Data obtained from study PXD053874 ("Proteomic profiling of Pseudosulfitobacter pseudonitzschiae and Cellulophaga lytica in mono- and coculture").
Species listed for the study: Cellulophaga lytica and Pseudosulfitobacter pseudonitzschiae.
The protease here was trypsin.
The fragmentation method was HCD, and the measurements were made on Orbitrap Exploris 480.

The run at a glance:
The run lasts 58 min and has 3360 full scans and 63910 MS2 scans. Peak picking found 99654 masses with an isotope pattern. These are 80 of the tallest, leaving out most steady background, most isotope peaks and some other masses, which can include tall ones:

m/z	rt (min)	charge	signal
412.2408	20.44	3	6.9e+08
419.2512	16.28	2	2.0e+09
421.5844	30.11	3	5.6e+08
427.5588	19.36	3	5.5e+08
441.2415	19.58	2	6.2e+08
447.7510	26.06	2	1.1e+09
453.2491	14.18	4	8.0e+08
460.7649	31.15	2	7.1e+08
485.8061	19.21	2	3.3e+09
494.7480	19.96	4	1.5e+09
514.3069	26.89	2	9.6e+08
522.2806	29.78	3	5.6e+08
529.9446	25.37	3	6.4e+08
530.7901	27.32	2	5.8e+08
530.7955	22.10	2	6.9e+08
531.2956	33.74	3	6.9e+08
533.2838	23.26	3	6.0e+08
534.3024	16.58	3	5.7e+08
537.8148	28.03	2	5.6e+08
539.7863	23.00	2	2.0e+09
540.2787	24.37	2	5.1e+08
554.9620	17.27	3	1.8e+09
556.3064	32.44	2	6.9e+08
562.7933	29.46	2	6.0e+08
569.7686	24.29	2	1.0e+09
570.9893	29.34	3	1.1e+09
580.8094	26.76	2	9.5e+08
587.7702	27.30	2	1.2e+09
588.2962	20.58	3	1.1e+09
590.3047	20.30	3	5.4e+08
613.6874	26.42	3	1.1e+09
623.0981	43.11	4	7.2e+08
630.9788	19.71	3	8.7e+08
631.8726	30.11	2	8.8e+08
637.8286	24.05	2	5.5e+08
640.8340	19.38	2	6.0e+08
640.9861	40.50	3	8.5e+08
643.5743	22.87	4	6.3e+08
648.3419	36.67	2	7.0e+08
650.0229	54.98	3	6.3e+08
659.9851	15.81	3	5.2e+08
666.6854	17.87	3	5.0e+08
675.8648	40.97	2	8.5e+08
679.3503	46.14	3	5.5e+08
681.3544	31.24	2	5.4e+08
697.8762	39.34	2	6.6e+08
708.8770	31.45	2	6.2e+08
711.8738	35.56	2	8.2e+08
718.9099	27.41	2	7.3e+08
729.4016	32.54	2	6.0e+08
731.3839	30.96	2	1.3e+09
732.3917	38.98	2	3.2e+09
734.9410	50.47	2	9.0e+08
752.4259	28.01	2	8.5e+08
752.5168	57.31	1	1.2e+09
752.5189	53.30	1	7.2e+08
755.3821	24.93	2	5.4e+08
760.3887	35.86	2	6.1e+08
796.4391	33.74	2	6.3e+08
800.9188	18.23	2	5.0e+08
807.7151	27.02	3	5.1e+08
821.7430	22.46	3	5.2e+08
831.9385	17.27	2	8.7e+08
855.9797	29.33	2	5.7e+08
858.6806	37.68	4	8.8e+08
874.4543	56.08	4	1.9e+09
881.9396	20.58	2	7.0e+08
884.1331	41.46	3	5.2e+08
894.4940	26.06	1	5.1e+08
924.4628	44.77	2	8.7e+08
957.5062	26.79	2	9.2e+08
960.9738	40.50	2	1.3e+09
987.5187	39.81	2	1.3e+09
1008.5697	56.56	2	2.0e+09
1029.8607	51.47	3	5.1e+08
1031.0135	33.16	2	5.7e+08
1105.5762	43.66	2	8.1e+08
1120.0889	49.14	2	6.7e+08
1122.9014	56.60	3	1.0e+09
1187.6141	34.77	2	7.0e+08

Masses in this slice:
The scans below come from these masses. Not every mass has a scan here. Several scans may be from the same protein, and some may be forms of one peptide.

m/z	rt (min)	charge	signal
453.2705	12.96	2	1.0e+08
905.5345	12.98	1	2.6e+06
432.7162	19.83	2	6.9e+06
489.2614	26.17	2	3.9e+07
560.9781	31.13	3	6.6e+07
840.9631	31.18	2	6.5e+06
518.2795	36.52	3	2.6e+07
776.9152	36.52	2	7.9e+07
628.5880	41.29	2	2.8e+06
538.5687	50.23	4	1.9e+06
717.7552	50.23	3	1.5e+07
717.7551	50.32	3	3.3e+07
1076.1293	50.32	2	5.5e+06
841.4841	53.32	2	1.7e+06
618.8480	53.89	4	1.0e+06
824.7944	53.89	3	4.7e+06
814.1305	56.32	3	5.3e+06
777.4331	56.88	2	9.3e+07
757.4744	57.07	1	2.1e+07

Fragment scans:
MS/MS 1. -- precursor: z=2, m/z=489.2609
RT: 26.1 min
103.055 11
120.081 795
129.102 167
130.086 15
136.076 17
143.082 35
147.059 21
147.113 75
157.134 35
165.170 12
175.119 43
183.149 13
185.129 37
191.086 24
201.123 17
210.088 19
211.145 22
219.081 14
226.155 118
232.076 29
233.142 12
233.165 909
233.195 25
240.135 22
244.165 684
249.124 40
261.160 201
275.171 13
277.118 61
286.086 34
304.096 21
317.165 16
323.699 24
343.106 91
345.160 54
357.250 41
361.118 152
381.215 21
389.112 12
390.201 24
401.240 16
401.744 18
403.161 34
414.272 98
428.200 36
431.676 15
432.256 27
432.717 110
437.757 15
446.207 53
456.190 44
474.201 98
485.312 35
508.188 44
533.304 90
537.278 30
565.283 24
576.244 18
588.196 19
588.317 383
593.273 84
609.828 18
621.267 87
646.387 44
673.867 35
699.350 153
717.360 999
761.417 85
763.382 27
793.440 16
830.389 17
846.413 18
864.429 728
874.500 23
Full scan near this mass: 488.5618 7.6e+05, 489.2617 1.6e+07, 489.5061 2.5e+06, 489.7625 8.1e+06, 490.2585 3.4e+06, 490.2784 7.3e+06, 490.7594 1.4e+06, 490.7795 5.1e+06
Fragment ions:
ion	m/z
y1	147.113
y2	244.165
y3	357.250
y4	414.272
y5	588.317
y6	717.360
y7	864.429
y7^2	432.717
b2	261.160
b3	390.201
b5	621.267
y1-18	129.102
y1-17	130.086
y2-18	226.155
y6-18	699.350
y7-18	846.413
a2	233.165
a5	593.273
int LP-28	183.149
int LP	211.145
int C[+71.0371]G	232.076
int FE-28	249.124
int FE	277.118
int EC[+71.0371]-18	286.086
int EC[+71.0371]	304.096
int EC[+71.0371]G-18	343.106
int C[+71.0371]GL	345.160
int EC[+71.0371]G	361.118
int EC[+71.0371]GL	474.201
int FEC[+71.0371]G	508.188
F immonium	120.081
Candidates, best first:
1) LFEC[+71.0371]GLPK, probability 90%
Protein: DNA-directed RNA polymerase subunit beta' (rpoC, F0RA29)

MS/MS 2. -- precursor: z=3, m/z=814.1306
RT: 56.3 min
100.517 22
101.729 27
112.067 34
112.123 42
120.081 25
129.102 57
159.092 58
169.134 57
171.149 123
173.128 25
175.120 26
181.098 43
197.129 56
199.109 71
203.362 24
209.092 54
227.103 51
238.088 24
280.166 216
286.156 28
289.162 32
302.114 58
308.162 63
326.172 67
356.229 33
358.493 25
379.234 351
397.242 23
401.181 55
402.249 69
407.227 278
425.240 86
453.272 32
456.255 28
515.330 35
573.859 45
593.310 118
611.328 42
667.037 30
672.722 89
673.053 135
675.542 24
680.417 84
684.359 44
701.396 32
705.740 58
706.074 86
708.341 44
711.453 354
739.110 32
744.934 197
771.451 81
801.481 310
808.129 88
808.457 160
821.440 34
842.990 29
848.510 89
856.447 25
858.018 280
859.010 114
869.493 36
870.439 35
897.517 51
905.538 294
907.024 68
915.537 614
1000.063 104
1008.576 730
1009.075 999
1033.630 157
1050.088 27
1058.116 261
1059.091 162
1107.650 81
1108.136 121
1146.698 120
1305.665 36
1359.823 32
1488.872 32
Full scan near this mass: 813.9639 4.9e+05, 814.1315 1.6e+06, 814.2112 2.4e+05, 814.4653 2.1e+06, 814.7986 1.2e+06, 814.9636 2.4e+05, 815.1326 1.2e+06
Fragment ions:
ion	m/z
y1	175.120
y2	289.162
y3	402.249
y4	515.330
y6	711.453
y6^2	356.229
y7	848.510
y8	905.538
y8^2	453.272
y9	1033.630
y10	1146.698
y10^2	573.859
y12	1359.823
y12^2	680.417
y13	1488.872
y13^2	744.934
y14^2	801.481
y15^2	858.018
y16^2	915.537
y17^2	1008.576
y18^2	1058.116
y18^3	705.740
y19^2	1107.650
b2	227.103
b3	326.172
b4	425.240
b5	611.328
y16-17^2	907.024
y17-17^2	1000.063
b2-18	209.092
b3-18	308.162
b4-18	407.227
b5-18	593.310
b6-18	708.341
a2	199.109
p-18^3	808.129
p-17^3	808.457
int PV-28	169.134
int PV	197.129
int VW	286.156
int WD	302.114
int VWD	401.181
W immonium	159.092
y18^3 iso1	706.074
y17^2 iso1	1009.075
Candidates, best first:
1) EPVVWDILENVLKGHPVLLNR, probability 99%
Protein: DNA-directed RNA polymerase subunit beta' (rpoC, F0RA29)

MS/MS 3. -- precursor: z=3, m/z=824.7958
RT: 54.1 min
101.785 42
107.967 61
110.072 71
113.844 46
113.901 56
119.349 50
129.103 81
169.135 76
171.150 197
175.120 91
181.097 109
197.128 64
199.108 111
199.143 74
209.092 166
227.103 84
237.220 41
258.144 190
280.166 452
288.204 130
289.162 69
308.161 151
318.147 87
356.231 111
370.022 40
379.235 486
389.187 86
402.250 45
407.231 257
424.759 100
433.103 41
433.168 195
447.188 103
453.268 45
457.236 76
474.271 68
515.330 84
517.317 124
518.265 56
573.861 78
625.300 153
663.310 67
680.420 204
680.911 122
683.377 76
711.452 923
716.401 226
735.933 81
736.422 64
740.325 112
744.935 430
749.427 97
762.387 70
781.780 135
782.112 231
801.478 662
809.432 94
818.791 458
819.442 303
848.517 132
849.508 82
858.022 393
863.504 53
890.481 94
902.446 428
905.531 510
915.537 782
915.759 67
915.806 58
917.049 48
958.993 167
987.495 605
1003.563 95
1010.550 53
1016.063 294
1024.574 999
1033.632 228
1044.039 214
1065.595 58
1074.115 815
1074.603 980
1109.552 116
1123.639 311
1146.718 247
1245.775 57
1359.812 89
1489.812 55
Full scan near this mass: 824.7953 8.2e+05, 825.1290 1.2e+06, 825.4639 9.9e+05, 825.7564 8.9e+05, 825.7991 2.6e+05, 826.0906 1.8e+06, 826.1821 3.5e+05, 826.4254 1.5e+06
Compared with scan 2, this peptide measures about 32.00 Da heavier. The peaks in common include that scan's y10, y10^2, y12, y12^2, y13^2, y14^2, y15^2 and y16^2. Shifted by that mass, divided by the ion's charge: scan 2's y17^2 to 1024.574, y18^2 to 1074.115, y18^3 to 716.401, y19^2 to 1123.639.
Fragment ions:
ion	m/z
y1	175.120
y2	289.162
y3	402.250
y4	515.330
y6	711.452
y6^2	356.231
y7	848.517
y7^2	424.759
y8	905.531
y8^2	453.268
y9	1033.632
y9^2	517.317
y10	1146.718
y10^2	573.861
y11	1245.775
y12	1359.812
y12^2	680.420
y13^2	744.935
y14^2	801.478
y15^2	858.022
y16^2	915.537
y17^2	1024.574
y18^2	1074.115
y18^3	716.401
y19^2	1123.639
y19^3	749.427
y20^3	781.780
b2	227.103
y13-18^2	735.933
y13-17^2	736.422
y15-17^2	849.508
y17-17^2	1016.063
y18-17^2	1065.595
b2-18	209.092
b3-18	308.161
b4-18	407.231
b5-18	625.300
b6-18	740.325
a2	199.108
p-18^3	818.791
int PV-28	169.135
int VV-28	171.150
int PV	197.128
int VV	199.143
int VW(diox)	318.147
int W(diox)DI	447.188
H immonium	110.072
y20^3 iso1	782.112
Candidates, best first:
1) EPVVW(diox)DILENVLKGHPVLLNR, probability 90%
Protein: DNA-directed RNA polymerase subunit beta' (rpoC, F0RA29)

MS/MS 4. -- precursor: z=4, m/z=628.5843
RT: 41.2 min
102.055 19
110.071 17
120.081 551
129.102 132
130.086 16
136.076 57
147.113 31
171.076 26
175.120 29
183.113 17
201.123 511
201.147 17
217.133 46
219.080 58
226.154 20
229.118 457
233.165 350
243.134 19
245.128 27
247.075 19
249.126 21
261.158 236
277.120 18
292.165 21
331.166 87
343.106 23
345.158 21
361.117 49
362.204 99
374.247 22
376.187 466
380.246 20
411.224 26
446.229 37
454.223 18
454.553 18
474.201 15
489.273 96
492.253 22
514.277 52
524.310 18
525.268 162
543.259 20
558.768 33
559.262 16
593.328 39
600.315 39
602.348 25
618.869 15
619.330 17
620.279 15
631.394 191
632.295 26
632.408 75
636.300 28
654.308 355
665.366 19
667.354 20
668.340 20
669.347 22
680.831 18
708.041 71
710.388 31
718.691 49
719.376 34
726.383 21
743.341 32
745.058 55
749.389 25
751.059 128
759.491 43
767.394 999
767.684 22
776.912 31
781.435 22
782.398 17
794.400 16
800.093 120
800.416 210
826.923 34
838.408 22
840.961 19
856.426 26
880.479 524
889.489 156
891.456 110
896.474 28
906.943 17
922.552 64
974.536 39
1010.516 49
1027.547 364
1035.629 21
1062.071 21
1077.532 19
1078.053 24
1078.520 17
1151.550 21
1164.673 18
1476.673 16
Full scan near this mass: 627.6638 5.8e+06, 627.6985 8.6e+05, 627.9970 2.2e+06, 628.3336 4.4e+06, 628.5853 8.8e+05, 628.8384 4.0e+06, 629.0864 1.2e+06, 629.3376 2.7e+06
Fragment ions:
ion	m/z
y1	175.120
y5	631.394
y6	759.491
y6^2	380.246
y7	922.552
y8	1035.629
y9	1164.673
y13^2	776.912
y14^2	840.961
y15^2	889.489
y15^3	593.328
y17^2	974.536
y18^3	708.041
y19^3	751.059
y20^3	800.093
y20^4	600.315
b2	261.158
b13	1476.673
y12-18^2	710.388
y15-18^2	880.479
a2	233.165
a3	362.204
int EC[+71.0371]G-18	343.106
int C[+71.0371]GL	345.158
int EC[+71.0371]G	361.117
int EC[+71.0371]GL	474.201
int PKDMA	543.259
E immonium	102.055
F immonium	120.081
Y immonium	136.076
Candidates, best first:
1) LFEC[+71.0371]GLPKDMAAELYKPFVIR, probability 90%
Protein: DNA-directed RNA polymerase subunit beta' (rpoC, F0RA29)

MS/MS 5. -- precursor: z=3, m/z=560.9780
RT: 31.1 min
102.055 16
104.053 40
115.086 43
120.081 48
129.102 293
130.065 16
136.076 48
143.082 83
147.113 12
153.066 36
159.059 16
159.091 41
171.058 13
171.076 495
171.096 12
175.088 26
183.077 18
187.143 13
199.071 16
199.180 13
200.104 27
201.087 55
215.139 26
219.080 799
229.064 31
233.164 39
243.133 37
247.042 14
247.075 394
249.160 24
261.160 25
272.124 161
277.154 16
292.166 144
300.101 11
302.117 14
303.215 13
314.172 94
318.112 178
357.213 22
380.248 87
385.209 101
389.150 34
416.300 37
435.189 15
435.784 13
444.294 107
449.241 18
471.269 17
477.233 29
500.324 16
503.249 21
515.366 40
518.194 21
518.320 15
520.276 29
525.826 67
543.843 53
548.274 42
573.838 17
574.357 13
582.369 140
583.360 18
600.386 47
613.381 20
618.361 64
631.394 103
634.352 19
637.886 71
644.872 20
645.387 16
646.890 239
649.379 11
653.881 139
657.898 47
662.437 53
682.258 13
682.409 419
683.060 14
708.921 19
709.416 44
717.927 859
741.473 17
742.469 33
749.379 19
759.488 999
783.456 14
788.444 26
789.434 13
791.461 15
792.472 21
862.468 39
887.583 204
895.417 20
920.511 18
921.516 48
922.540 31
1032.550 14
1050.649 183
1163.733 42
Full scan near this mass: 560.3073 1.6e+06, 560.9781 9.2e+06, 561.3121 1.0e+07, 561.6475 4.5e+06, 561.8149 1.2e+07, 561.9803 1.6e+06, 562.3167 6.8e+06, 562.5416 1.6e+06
Fragment ions:
ion	m/z
y1	147.113
y2	303.215
y3	416.300
y4	515.366
y5	662.437
y6	759.488
y6^2	380.248
y7	887.583
y7^2	444.294
y8	1050.649
y8^2	525.826
y9	1163.733
y9^2	582.369
y10^2	646.890
y11^2	682.409
y12^2	717.927
y13^2	783.456
b2	247.075
b3	318.112
b4	389.150
b5	518.194
y1-18	129.102
y6-17	742.469
y7-17^2	435.784
y10-18^2	637.886
y12-18^2	708.921
y12-17^2	709.416
b2-18	229.064
b3-18	300.101
a2	219.080
int AA-28	115.086
int AA	143.082
int AE-18	183.077
int AE	201.087
int EL-28	215.139
int EL	243.133
int LY-28	249.160
int AAE	272.124
int LY	277.154
int YK	292.166
int AEL	314.172
int AAEL	385.209
int AELY	477.233
int PFVIR	613.381
E immonium	102.055
M immonium	104.053
F immonium	120.081
Y immonium	136.076
Candidates, best first:
1) DMAAELYKPFVIRK, probability 99%
Protein: DNA-directed RNA polymerase subunit beta' (rpoC, F0RA29)

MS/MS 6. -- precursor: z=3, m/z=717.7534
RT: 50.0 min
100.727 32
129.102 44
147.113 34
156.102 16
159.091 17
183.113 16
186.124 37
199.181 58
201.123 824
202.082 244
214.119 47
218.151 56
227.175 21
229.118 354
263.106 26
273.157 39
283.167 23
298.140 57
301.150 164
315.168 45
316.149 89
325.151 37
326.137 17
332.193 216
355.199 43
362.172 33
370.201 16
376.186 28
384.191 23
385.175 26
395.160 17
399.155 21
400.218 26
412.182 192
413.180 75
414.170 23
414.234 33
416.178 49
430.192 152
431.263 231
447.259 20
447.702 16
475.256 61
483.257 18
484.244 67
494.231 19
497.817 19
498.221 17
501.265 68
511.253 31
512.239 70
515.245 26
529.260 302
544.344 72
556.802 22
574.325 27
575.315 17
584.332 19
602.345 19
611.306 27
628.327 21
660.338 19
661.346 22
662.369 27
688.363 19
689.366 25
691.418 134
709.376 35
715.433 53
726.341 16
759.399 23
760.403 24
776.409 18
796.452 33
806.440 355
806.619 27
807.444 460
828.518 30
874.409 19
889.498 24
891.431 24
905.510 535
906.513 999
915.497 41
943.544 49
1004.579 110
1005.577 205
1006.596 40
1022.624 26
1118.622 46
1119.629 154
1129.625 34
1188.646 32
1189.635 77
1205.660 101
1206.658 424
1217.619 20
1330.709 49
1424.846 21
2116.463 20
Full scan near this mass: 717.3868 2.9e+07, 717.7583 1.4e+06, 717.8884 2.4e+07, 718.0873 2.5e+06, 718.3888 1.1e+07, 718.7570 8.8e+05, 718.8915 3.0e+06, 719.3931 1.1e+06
Fragment ions:
ion	m/z
y1	147.113
y5	602.345
y6	715.433
y7	828.518
y8	943.544
y9	1129.625
b2	227.175
b9	1022.624
b11^2	662.369
y1-18	129.102
y9-17^2	556.802
a2	199.181
int KEP	355.199
int DKKE	501.265
W immonium	159.091
Candidates, best first:
1) IIDKKEPVVWDILENVLK, probability 90%
Protein: DNA-directed RNA polymerase subunit beta' (rpoC, F0RA29)
Further peaks fit a co-eluting peptide: DISNVVDFIVNAK [z=2] - y2 218.151, b2 229.118, b3 316.149, y3 332.193, b4 430.192, y4 431.263, b5 529.260, y5 544.344, b6 628.327, y7 806.440, y8 905.510, y9 1004.579, y10 1118.622

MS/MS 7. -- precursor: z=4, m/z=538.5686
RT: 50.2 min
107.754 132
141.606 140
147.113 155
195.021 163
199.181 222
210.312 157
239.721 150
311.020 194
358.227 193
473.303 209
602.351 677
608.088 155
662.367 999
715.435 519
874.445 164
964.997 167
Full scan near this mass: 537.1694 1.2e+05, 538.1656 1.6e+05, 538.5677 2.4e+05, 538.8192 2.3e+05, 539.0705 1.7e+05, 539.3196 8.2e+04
The same neutral mass as scan 6, at another charge and at about the same time. The peaks in common include that scan's b11^2, y1, y5 and y6.
Fragment ions:
ion	m/z
y1	147.113
y4	473.303
y5	602.351
y6	715.435
y6^2	358.227
b11^2	662.367
a2	199.181
Candidates, best first:
1) IIDKKEPVVWDILENVLK, probability 90%
Protein: DNA-directed RNA polymerase subunit beta' (rpoC, F0RA29)

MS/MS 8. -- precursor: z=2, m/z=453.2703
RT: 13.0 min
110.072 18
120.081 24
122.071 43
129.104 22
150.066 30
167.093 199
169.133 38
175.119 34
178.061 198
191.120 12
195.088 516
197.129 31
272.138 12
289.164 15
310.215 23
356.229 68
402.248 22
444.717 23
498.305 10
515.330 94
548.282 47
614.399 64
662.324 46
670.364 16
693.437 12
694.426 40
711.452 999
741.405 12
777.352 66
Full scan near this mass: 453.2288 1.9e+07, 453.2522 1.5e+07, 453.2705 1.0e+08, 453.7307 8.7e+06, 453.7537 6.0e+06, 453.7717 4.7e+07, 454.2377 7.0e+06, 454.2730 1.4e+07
Relative to scan 2, the neutral mass is about 1534.84 Da lighter. Recurring here: scan 2's y1, y2, y3, y4, y6 and y6^2.
Fragment ions:
ion	m/z
y1	175.119
y2	289.164
y3	402.248
y4	515.330
y5	614.399
y6	711.452
y6^2	356.229
b2	195.088
y2-17	272.138
y4-17	498.305
y6-17	694.426
a2	167.093
int PV-28	169.133
int PV	197.129
int PVL	310.215
H immonium	110.072
Candidates, best first:
1) GHPVLLNR, probability 99%
Protein: DNA-directed RNA polymerase subunit beta' (rpoC, F0RA29)

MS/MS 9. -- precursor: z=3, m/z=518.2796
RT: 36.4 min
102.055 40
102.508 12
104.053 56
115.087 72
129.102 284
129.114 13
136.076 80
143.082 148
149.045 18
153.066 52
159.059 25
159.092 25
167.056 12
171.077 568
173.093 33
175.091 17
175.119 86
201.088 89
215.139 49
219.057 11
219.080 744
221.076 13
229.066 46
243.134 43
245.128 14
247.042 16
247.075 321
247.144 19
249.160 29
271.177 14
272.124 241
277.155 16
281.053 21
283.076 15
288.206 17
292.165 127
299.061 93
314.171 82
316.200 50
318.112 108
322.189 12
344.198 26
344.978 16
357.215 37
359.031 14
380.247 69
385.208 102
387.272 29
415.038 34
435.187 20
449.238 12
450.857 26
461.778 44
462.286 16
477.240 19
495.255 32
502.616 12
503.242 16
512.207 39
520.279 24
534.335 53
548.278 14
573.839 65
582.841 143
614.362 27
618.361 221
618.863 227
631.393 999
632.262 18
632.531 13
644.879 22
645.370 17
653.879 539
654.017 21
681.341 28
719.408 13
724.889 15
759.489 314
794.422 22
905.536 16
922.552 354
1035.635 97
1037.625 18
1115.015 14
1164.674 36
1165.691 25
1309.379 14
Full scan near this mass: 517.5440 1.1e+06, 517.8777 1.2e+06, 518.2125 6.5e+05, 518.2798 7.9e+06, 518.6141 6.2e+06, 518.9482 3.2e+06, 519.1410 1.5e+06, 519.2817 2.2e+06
Relative to scan 5, the neutral mass is about 128.10 Da lighter. Recurring here: scan 5's b2 and b3. Moved by the same mass: scan 5's y2 to 175.119 (y1 here), y3 to 288.206 (y2 here), y4 to 387.272 (y3 here), y5 to 534.335 (y4 here), y6 to 631.393 (y5 here).
Fragment ions:
ion	m/z
y1	175.119
y2	288.206
y3	387.272
y4	534.335
y5	631.393
y5^2	316.200
y6	759.489
y6^2	380.247
y7	922.552
y7^2	461.778
y8	1035.635
y9	1164.674
y9^2	582.841
y10^2	618.361
y11^2	653.879
b2	247.075
b3	318.112
y2-17	271.177
y5-17	614.362
y9-18^2	573.839
y11-18^2	644.879
y11-17^2	645.370
b2-18	229.066
b12-17^2	681.341
a2	219.080
int AA-28	115.087
int AA	143.082
int AE-28	173.093
int AE	201.088
int EL-28	215.139
int EL	243.134
int PF	245.128
int FV	247.144
int LY-28	249.160
int AAE	272.124
int LY	277.155
int YK	292.165
int AEL	314.171
int PFV	344.198
int AAEL	385.208
E immonium	102.055
M immonium	104.053
R immonium	129.114
Y immonium	136.076
y10^2 iso1	618.863
Candidates, best first:
1) DMAAELYKPFVIR, probability 99%
Protein: DNA-directed RNA polymerase subunit beta' (rpoC, F0RA29)

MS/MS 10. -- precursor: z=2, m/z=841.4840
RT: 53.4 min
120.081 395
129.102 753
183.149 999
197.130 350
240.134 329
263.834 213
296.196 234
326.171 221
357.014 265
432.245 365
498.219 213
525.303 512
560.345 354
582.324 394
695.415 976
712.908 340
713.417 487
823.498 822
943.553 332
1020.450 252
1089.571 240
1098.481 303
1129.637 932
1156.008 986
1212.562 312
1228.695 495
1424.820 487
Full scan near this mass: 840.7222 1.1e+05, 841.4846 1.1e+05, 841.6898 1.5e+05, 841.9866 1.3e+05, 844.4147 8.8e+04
Fragment ions:
ion	m/z
y8	943.553
y9	1129.637
y10	1228.695
y12	1424.820
y12^2	712.908
y1-18	129.102
b2-18	240.134
int PVV	296.196
int EPV	326.171
Candidates, best first:
1) KEPVVWDILENVLK, probability 90%
Protein: DNA-directed RNA polymerase subunit beta' (rpoC, F0RA29)

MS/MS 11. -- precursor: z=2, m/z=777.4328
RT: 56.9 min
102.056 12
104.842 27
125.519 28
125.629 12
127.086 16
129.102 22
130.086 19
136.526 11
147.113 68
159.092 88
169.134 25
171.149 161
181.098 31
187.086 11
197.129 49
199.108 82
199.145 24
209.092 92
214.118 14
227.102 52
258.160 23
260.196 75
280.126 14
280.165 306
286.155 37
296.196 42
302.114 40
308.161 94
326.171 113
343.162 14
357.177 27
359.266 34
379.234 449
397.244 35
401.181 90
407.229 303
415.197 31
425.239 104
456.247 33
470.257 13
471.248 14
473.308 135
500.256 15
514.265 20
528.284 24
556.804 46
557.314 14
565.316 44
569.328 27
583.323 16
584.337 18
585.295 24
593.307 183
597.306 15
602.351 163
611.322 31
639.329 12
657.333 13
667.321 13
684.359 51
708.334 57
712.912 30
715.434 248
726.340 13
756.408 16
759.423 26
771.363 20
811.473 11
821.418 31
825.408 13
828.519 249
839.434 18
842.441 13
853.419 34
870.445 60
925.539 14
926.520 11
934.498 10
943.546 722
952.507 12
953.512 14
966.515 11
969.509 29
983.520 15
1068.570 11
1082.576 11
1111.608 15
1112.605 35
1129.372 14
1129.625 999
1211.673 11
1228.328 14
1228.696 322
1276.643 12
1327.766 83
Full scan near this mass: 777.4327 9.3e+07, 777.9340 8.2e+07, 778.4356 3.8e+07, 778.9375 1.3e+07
Relative to scan 10, the neutral mass is about 128.10 Da lighter. The peaks in common include that scan's y8, y9, y10 and y12^2.
Fragment ions:
ion	m/z
y1	147.113
y2	260.196
y3	359.266
y4	473.308
y5	602.351
y6	715.434
y7	828.519
y8	943.546
y9	1129.625
y9^2	565.316
y10	1228.696
y11	1327.766
y12^2	712.912
b2	227.102
b3	326.171
b4	425.239
b5	611.322
b6	726.340
b7	839.434
b8	952.507
y1-18	129.102
y1-17	130.086
y5-18	584.337
y8-18	925.539
y8-17	926.520
y9-18	1111.608
y9-17	1112.605
y9-17^2	556.804
y10-17	1211.673
b2-18	209.092
b3-18	308.161
b4-18	407.229
b5-18	593.307
b6-18	708.334
b7-18	821.418
b8-18	934.498
a1	102.056
a2	199.108
a4	397.244
a5	583.323
int PV-28	169.134
int VV-28	171.149
int PV	197.129
int VV	199.145
int NV	214.118
int VW-28	258.160
int VW	286.155
int PVV	296.196
int WD	302.114
int ENV	343.162
int LEN	357.177
int VWD	401.181
int WDI	415.197
int LENV	456.247
int DILE	471.248
int VWDI	514.265
int WDIL	528.284
int PVVWD	597.306
W immonium	159.092
b8 iso1	953.512
Candidates, best first:
1) EPVVWDILENVLK, probability 99%
Protein: DNA-directed RNA polymerase subunit beta' (rpoC, F0RA29)

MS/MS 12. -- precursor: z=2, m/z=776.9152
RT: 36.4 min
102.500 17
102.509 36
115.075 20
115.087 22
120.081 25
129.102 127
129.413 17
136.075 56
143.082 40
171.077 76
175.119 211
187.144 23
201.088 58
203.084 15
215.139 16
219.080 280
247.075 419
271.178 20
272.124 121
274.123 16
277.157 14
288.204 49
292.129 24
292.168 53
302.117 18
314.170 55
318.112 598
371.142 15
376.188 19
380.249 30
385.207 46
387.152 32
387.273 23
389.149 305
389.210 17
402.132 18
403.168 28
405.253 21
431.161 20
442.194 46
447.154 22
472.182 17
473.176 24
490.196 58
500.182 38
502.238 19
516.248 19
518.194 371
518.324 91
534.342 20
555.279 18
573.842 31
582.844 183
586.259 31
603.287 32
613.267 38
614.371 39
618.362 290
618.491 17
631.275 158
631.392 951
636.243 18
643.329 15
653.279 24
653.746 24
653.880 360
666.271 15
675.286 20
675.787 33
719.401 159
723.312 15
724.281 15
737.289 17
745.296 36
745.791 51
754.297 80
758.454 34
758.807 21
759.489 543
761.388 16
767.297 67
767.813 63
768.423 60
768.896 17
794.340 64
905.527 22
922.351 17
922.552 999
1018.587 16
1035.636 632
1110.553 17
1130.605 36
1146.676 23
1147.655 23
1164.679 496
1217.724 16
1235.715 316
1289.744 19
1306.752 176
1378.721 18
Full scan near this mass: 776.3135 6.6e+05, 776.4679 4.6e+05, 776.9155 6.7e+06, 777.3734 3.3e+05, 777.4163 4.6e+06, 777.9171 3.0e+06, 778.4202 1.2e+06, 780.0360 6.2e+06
The same neutral mass as scan 9, in a different charge state and at about the same time. The peaks in common include scan 9's y6, y6^2, y7, y8, y9, y9^2, y10^2 and y11^2.
Fragment ions:
ion	m/z
y1	175.119
y2	288.204
y3	387.273
y4	534.342
y5	631.392
y6	759.489
y6^2	380.249
y7	922.552
y8	1035.636
y8^2	518.324
y9	1164.679
y9^2	582.844
y10	1235.715
y10^2	618.362
y11	1306.752
y11^2	653.880
y12^2	719.401
b2	247.075
b3	318.112
b4	389.149
b5	518.194
b6	631.275
b7	794.340
b12	1378.721
y2-17	271.178
y5-17	614.371
y7-17	905.527
y9-18	1146.676
y9-17	1147.655
y9-18^2	573.842
b4-18	371.142
b5-18	500.182
b6-18	613.267
a2	219.080
a5	490.196
int AA-28	115.087
int AA	143.082
int AE	201.088
int MA	203.084
int AAE	272.124
int MAA	274.123
int LY	277.157
int YK	292.168
int AEL	314.170
int AAEL	385.207
int MAAE	403.168
int LYK	405.253
F immonium	120.081
Y immonium	136.075
Candidates, best first:
1) DMAAELYKPFVIR, probability 99%
Protein: DNA-directed RNA polymerase subunit beta' (rpoC, F0RA29)

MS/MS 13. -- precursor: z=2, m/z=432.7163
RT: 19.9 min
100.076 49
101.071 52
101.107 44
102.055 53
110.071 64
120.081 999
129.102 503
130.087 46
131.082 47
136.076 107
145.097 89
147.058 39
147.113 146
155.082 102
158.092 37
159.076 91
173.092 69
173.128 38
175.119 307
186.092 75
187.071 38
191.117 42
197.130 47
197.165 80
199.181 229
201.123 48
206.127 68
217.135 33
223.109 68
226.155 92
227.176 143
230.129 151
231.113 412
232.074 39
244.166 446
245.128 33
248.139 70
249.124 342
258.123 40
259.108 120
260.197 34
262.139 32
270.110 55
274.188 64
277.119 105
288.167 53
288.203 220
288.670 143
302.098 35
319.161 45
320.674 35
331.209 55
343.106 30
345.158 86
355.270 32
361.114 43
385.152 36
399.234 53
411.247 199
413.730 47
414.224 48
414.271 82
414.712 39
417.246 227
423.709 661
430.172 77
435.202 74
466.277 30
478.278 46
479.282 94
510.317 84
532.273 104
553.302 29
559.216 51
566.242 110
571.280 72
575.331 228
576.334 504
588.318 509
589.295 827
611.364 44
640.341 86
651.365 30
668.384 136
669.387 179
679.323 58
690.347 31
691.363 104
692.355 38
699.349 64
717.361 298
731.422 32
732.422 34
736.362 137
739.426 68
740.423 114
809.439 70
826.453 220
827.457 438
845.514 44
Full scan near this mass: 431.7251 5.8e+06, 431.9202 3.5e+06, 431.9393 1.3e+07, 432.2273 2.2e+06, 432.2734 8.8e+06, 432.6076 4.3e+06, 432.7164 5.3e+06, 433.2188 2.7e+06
Relative to scan 1, this peptide measures about 113.09 Da lighter. Shared peaks include scan 1's y1, y2, y4, y5 and y6. Moved by the same mass: scan 1's b3 to 277.119 (b2 here).
Fragment ions:
ion	m/z
y1	147.113
y2	244.166
y4	414.271
y5	588.318
y6	717.361
b2	277.119
y1-18	129.102
y1-17	130.087
y2-18	226.155
y6-18	699.349
b2-18	259.108
a2	249.124
p-18^2	423.709
int C[+71.0371]GL	345.158
K immonium	101.107
E immonium	102.055
F immonium	120.081
Candidates, best first:
1) FEC[+71.0371]GLPK, probability 80%
2) something else, probability 20%
Protein: DNA-directed RNA polymerase subunit beta' (rpoC, F0RA29), if the peptide is right

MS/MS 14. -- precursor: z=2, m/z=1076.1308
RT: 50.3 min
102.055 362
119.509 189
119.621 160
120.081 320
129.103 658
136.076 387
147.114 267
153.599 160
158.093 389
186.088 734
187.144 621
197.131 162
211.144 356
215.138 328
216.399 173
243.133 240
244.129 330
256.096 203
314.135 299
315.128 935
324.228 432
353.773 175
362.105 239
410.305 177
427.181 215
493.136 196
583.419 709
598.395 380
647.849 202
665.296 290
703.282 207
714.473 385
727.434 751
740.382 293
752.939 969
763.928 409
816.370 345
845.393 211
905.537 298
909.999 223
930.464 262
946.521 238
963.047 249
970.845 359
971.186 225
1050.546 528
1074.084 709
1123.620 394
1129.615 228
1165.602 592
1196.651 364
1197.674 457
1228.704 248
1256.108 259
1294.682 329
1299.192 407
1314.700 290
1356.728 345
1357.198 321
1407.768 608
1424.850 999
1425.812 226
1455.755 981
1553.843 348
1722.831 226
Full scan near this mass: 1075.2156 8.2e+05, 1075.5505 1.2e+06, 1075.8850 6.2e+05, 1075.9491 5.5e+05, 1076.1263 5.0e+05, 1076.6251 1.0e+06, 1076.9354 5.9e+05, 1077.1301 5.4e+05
Relative to scan 11, the neutral mass is about 597.40 Da heavier. Recurring here: scan 11's y1, y9 and y10.
Fragment ions:
ion	m/z
y1	147.114
y9	1129.615
y10	1228.704
y13	1553.843
y15^2	905.537
y16^2	963.047
b5	598.395
b6	727.434
b16^2	946.521
y1-18	129.103
y12-17	1407.768
E immonium	102.055
Candidates, best first:
1) IIDKKEPVVWDILENVLK, probability 90%
Protein: DNA-directed RNA polymerase subunit beta' (rpoC, F0RA29)

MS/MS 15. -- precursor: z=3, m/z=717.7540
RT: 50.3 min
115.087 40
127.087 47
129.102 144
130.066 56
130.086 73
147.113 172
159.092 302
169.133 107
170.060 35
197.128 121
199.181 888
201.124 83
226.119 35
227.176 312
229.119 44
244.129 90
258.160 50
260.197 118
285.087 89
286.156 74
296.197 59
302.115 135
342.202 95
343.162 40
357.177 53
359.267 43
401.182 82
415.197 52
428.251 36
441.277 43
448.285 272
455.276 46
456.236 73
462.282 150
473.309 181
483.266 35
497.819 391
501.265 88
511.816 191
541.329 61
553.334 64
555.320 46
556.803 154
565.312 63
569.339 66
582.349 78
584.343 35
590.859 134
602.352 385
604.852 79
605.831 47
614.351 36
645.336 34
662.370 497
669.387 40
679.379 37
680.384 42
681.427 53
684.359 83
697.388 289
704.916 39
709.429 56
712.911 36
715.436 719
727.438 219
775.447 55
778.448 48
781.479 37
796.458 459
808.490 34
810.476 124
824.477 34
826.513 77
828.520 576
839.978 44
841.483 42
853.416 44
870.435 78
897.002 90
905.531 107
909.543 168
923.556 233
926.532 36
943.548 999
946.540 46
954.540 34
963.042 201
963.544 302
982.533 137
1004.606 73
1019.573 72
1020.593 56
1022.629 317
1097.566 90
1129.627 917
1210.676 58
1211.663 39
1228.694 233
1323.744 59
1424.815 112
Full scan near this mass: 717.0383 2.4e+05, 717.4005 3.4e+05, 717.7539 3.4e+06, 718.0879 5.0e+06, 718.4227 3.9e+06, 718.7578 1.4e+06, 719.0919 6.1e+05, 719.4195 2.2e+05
The same precursor as scan 6 and at about the same time. Recurring here: scan 6's b9, b11^2, y1, y5, y6, y7, y8 and y9.
Fragment ions:
ion	m/z
y1	147.113
y2	260.197
y3	359.267
y4	473.309
y5	602.352
y6	715.436
y7	828.520
y8	943.548
y9	1129.627
y9^2	565.312
y10	1228.694
y12	1424.815
y12^2	712.911
y14^2	841.483
y15^2	905.531
y16^2	963.042
y17^2	1019.573
b2	227.176
b3	342.202
b6	727.438
b8	923.556
b8^2	462.282
b9	1022.629
b9^2	511.816
b10^2	604.852
b11	1323.744
b11^2	662.370
b13^2	775.447
b14^2	839.978
b15^2	897.002
b16^2	946.540
y1-18	129.102
y1-17	130.086
y5-18	584.343
y8-17	926.532
y9-17^2	556.803
y10-18	1210.676
y10-17	1211.663
y16-17^2	954.540
b6-18	709.429
b9-18	1004.606
a2	199.181
int PV-28	169.133
int PV	197.128
int ID-28	201.124
int ID	229.119
int DK	244.129
int VW-28	258.160
int VW	286.156
int PVV	296.197
int WD	302.115
int ENV	343.162
int LEN	357.177
int VWD	401.182
int WDI	415.197
int DKKE	501.265
W immonium	159.092
y16^2 iso1	963.544
Candidates, best first:
1) IIDKKEPVVWDILENVLK, probability 99%
Protein: DNA-directed RNA polymerase subunit beta' (rpoC, F0RA29)

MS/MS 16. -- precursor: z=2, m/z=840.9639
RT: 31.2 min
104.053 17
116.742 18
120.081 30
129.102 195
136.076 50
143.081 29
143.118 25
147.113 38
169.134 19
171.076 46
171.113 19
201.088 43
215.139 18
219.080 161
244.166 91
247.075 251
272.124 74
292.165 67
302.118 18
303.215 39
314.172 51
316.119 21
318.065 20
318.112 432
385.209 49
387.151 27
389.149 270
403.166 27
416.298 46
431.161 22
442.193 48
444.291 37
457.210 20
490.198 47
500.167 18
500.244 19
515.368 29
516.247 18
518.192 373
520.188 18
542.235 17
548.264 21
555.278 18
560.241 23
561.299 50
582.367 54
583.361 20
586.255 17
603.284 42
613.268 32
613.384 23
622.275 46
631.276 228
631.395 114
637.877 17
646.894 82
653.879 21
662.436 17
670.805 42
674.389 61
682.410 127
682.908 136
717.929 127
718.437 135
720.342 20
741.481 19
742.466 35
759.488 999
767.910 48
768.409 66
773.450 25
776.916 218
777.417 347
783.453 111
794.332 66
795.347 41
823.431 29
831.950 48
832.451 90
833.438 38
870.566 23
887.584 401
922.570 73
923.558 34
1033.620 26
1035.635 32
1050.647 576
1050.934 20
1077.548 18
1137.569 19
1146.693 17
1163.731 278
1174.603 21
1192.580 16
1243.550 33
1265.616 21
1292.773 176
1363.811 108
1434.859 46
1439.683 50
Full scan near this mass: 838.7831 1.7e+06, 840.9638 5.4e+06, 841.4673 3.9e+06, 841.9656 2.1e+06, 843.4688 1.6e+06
The same neutral mass as scan 5, at another charge and at about the same time. Shared peaks include that scan's y7^2, y8, y9, y9^2, y10^2, y11^2, y12^2 and y13^2.
Fragment ions:
ion	m/z
y1	147.113
y2	303.215
y3	416.298
y4	515.368
y5	662.436
y6	759.488
y7	887.584
y7^2	444.291
y8	1050.647
y9	1163.731
y9^2	582.367
y10	1292.773
y10^2	646.894
y11	1363.811
y11^2	682.410
y12	1434.859
y12^2	717.929
y13^2	783.453
b2	247.075
b3	318.112
b4	389.149
b5	518.192
b6	631.276
b7	794.332
b11	1265.616
b13^2	767.910
y1-18	129.102
y6-17	742.466
y8-17	1033.620
b6-18	613.268
a2	219.080
a5	490.198
a6	603.284
p-18^2	831.950
p-17^2	832.451
int AA	143.081
int AE	201.088
int AAE	272.124
int YK	292.165
int AEL	314.172
int AAEL	385.209
int MAAE	403.166
int PFVIR	613.384
M immonium	104.053
F immonium	120.081
Y immonium	136.076
y11^2 iso1	682.908
y12^2 iso1	718.437
b13^2 iso1	768.409
Candidates, best first:
1) DMAAELYKPFVIRK, probability 99%
Protein: DNA-directed RNA polymerase subunit beta' (rpoC, F0RA29)

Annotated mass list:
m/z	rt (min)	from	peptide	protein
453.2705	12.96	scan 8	GHPVLLNR	rpoC
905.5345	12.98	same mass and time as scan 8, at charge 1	GHPVLLNR	rpoC
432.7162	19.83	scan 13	FEC[+71.0371]GLPK (uncertain)	rpoC, if the peptide is right
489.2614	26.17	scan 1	LFEC[+71.0371]GLPK	rpoC
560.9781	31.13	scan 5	DMAAELYKPFVIRK	rpoC
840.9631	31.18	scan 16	DMAAELYKPFVIRK	rpoC
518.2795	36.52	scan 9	DMAAELYKPFVIR	rpoC
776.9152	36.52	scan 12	DMAAELYKPFVIR	rpoC
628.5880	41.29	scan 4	LFEC[+71.0371]GLPKDMAAELYKPFVIR	rpoC
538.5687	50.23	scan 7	IIDKKEPVVWDILENVLK	rpoC
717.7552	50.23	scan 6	IIDKKEPVVWDILENVLK	rpoC
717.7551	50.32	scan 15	IIDKKEPVVWDILENVLK	rpoC
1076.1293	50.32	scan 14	IIDKKEPVVWDILENVLK	rpoC
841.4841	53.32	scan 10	KEPVVWDILENVLK	rpoC
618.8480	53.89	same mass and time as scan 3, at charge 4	EPVVW(diox)DILENVLKGHPVLLNR	rpoC
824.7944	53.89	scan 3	EPVVW(diox)DILENVLKGHPVLLNR	rpoC
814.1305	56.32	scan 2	EPVVWDILENVLKGHPVLLNR	rpoC
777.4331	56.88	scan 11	EPVVWDILENVLK	rpoC
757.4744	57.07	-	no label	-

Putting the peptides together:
- Scans 1, 2, 3, 4, 5, 6, 7, 8, 9, 10, 11, 12, 14, 15 and 16: 9 peptides of DNA-directed RNA polymerase subunit beta' (rpoC, F0RA29). These scans cover residues 380-401 and 417-442 of its 1432 residues. Scan 13 may belong here too.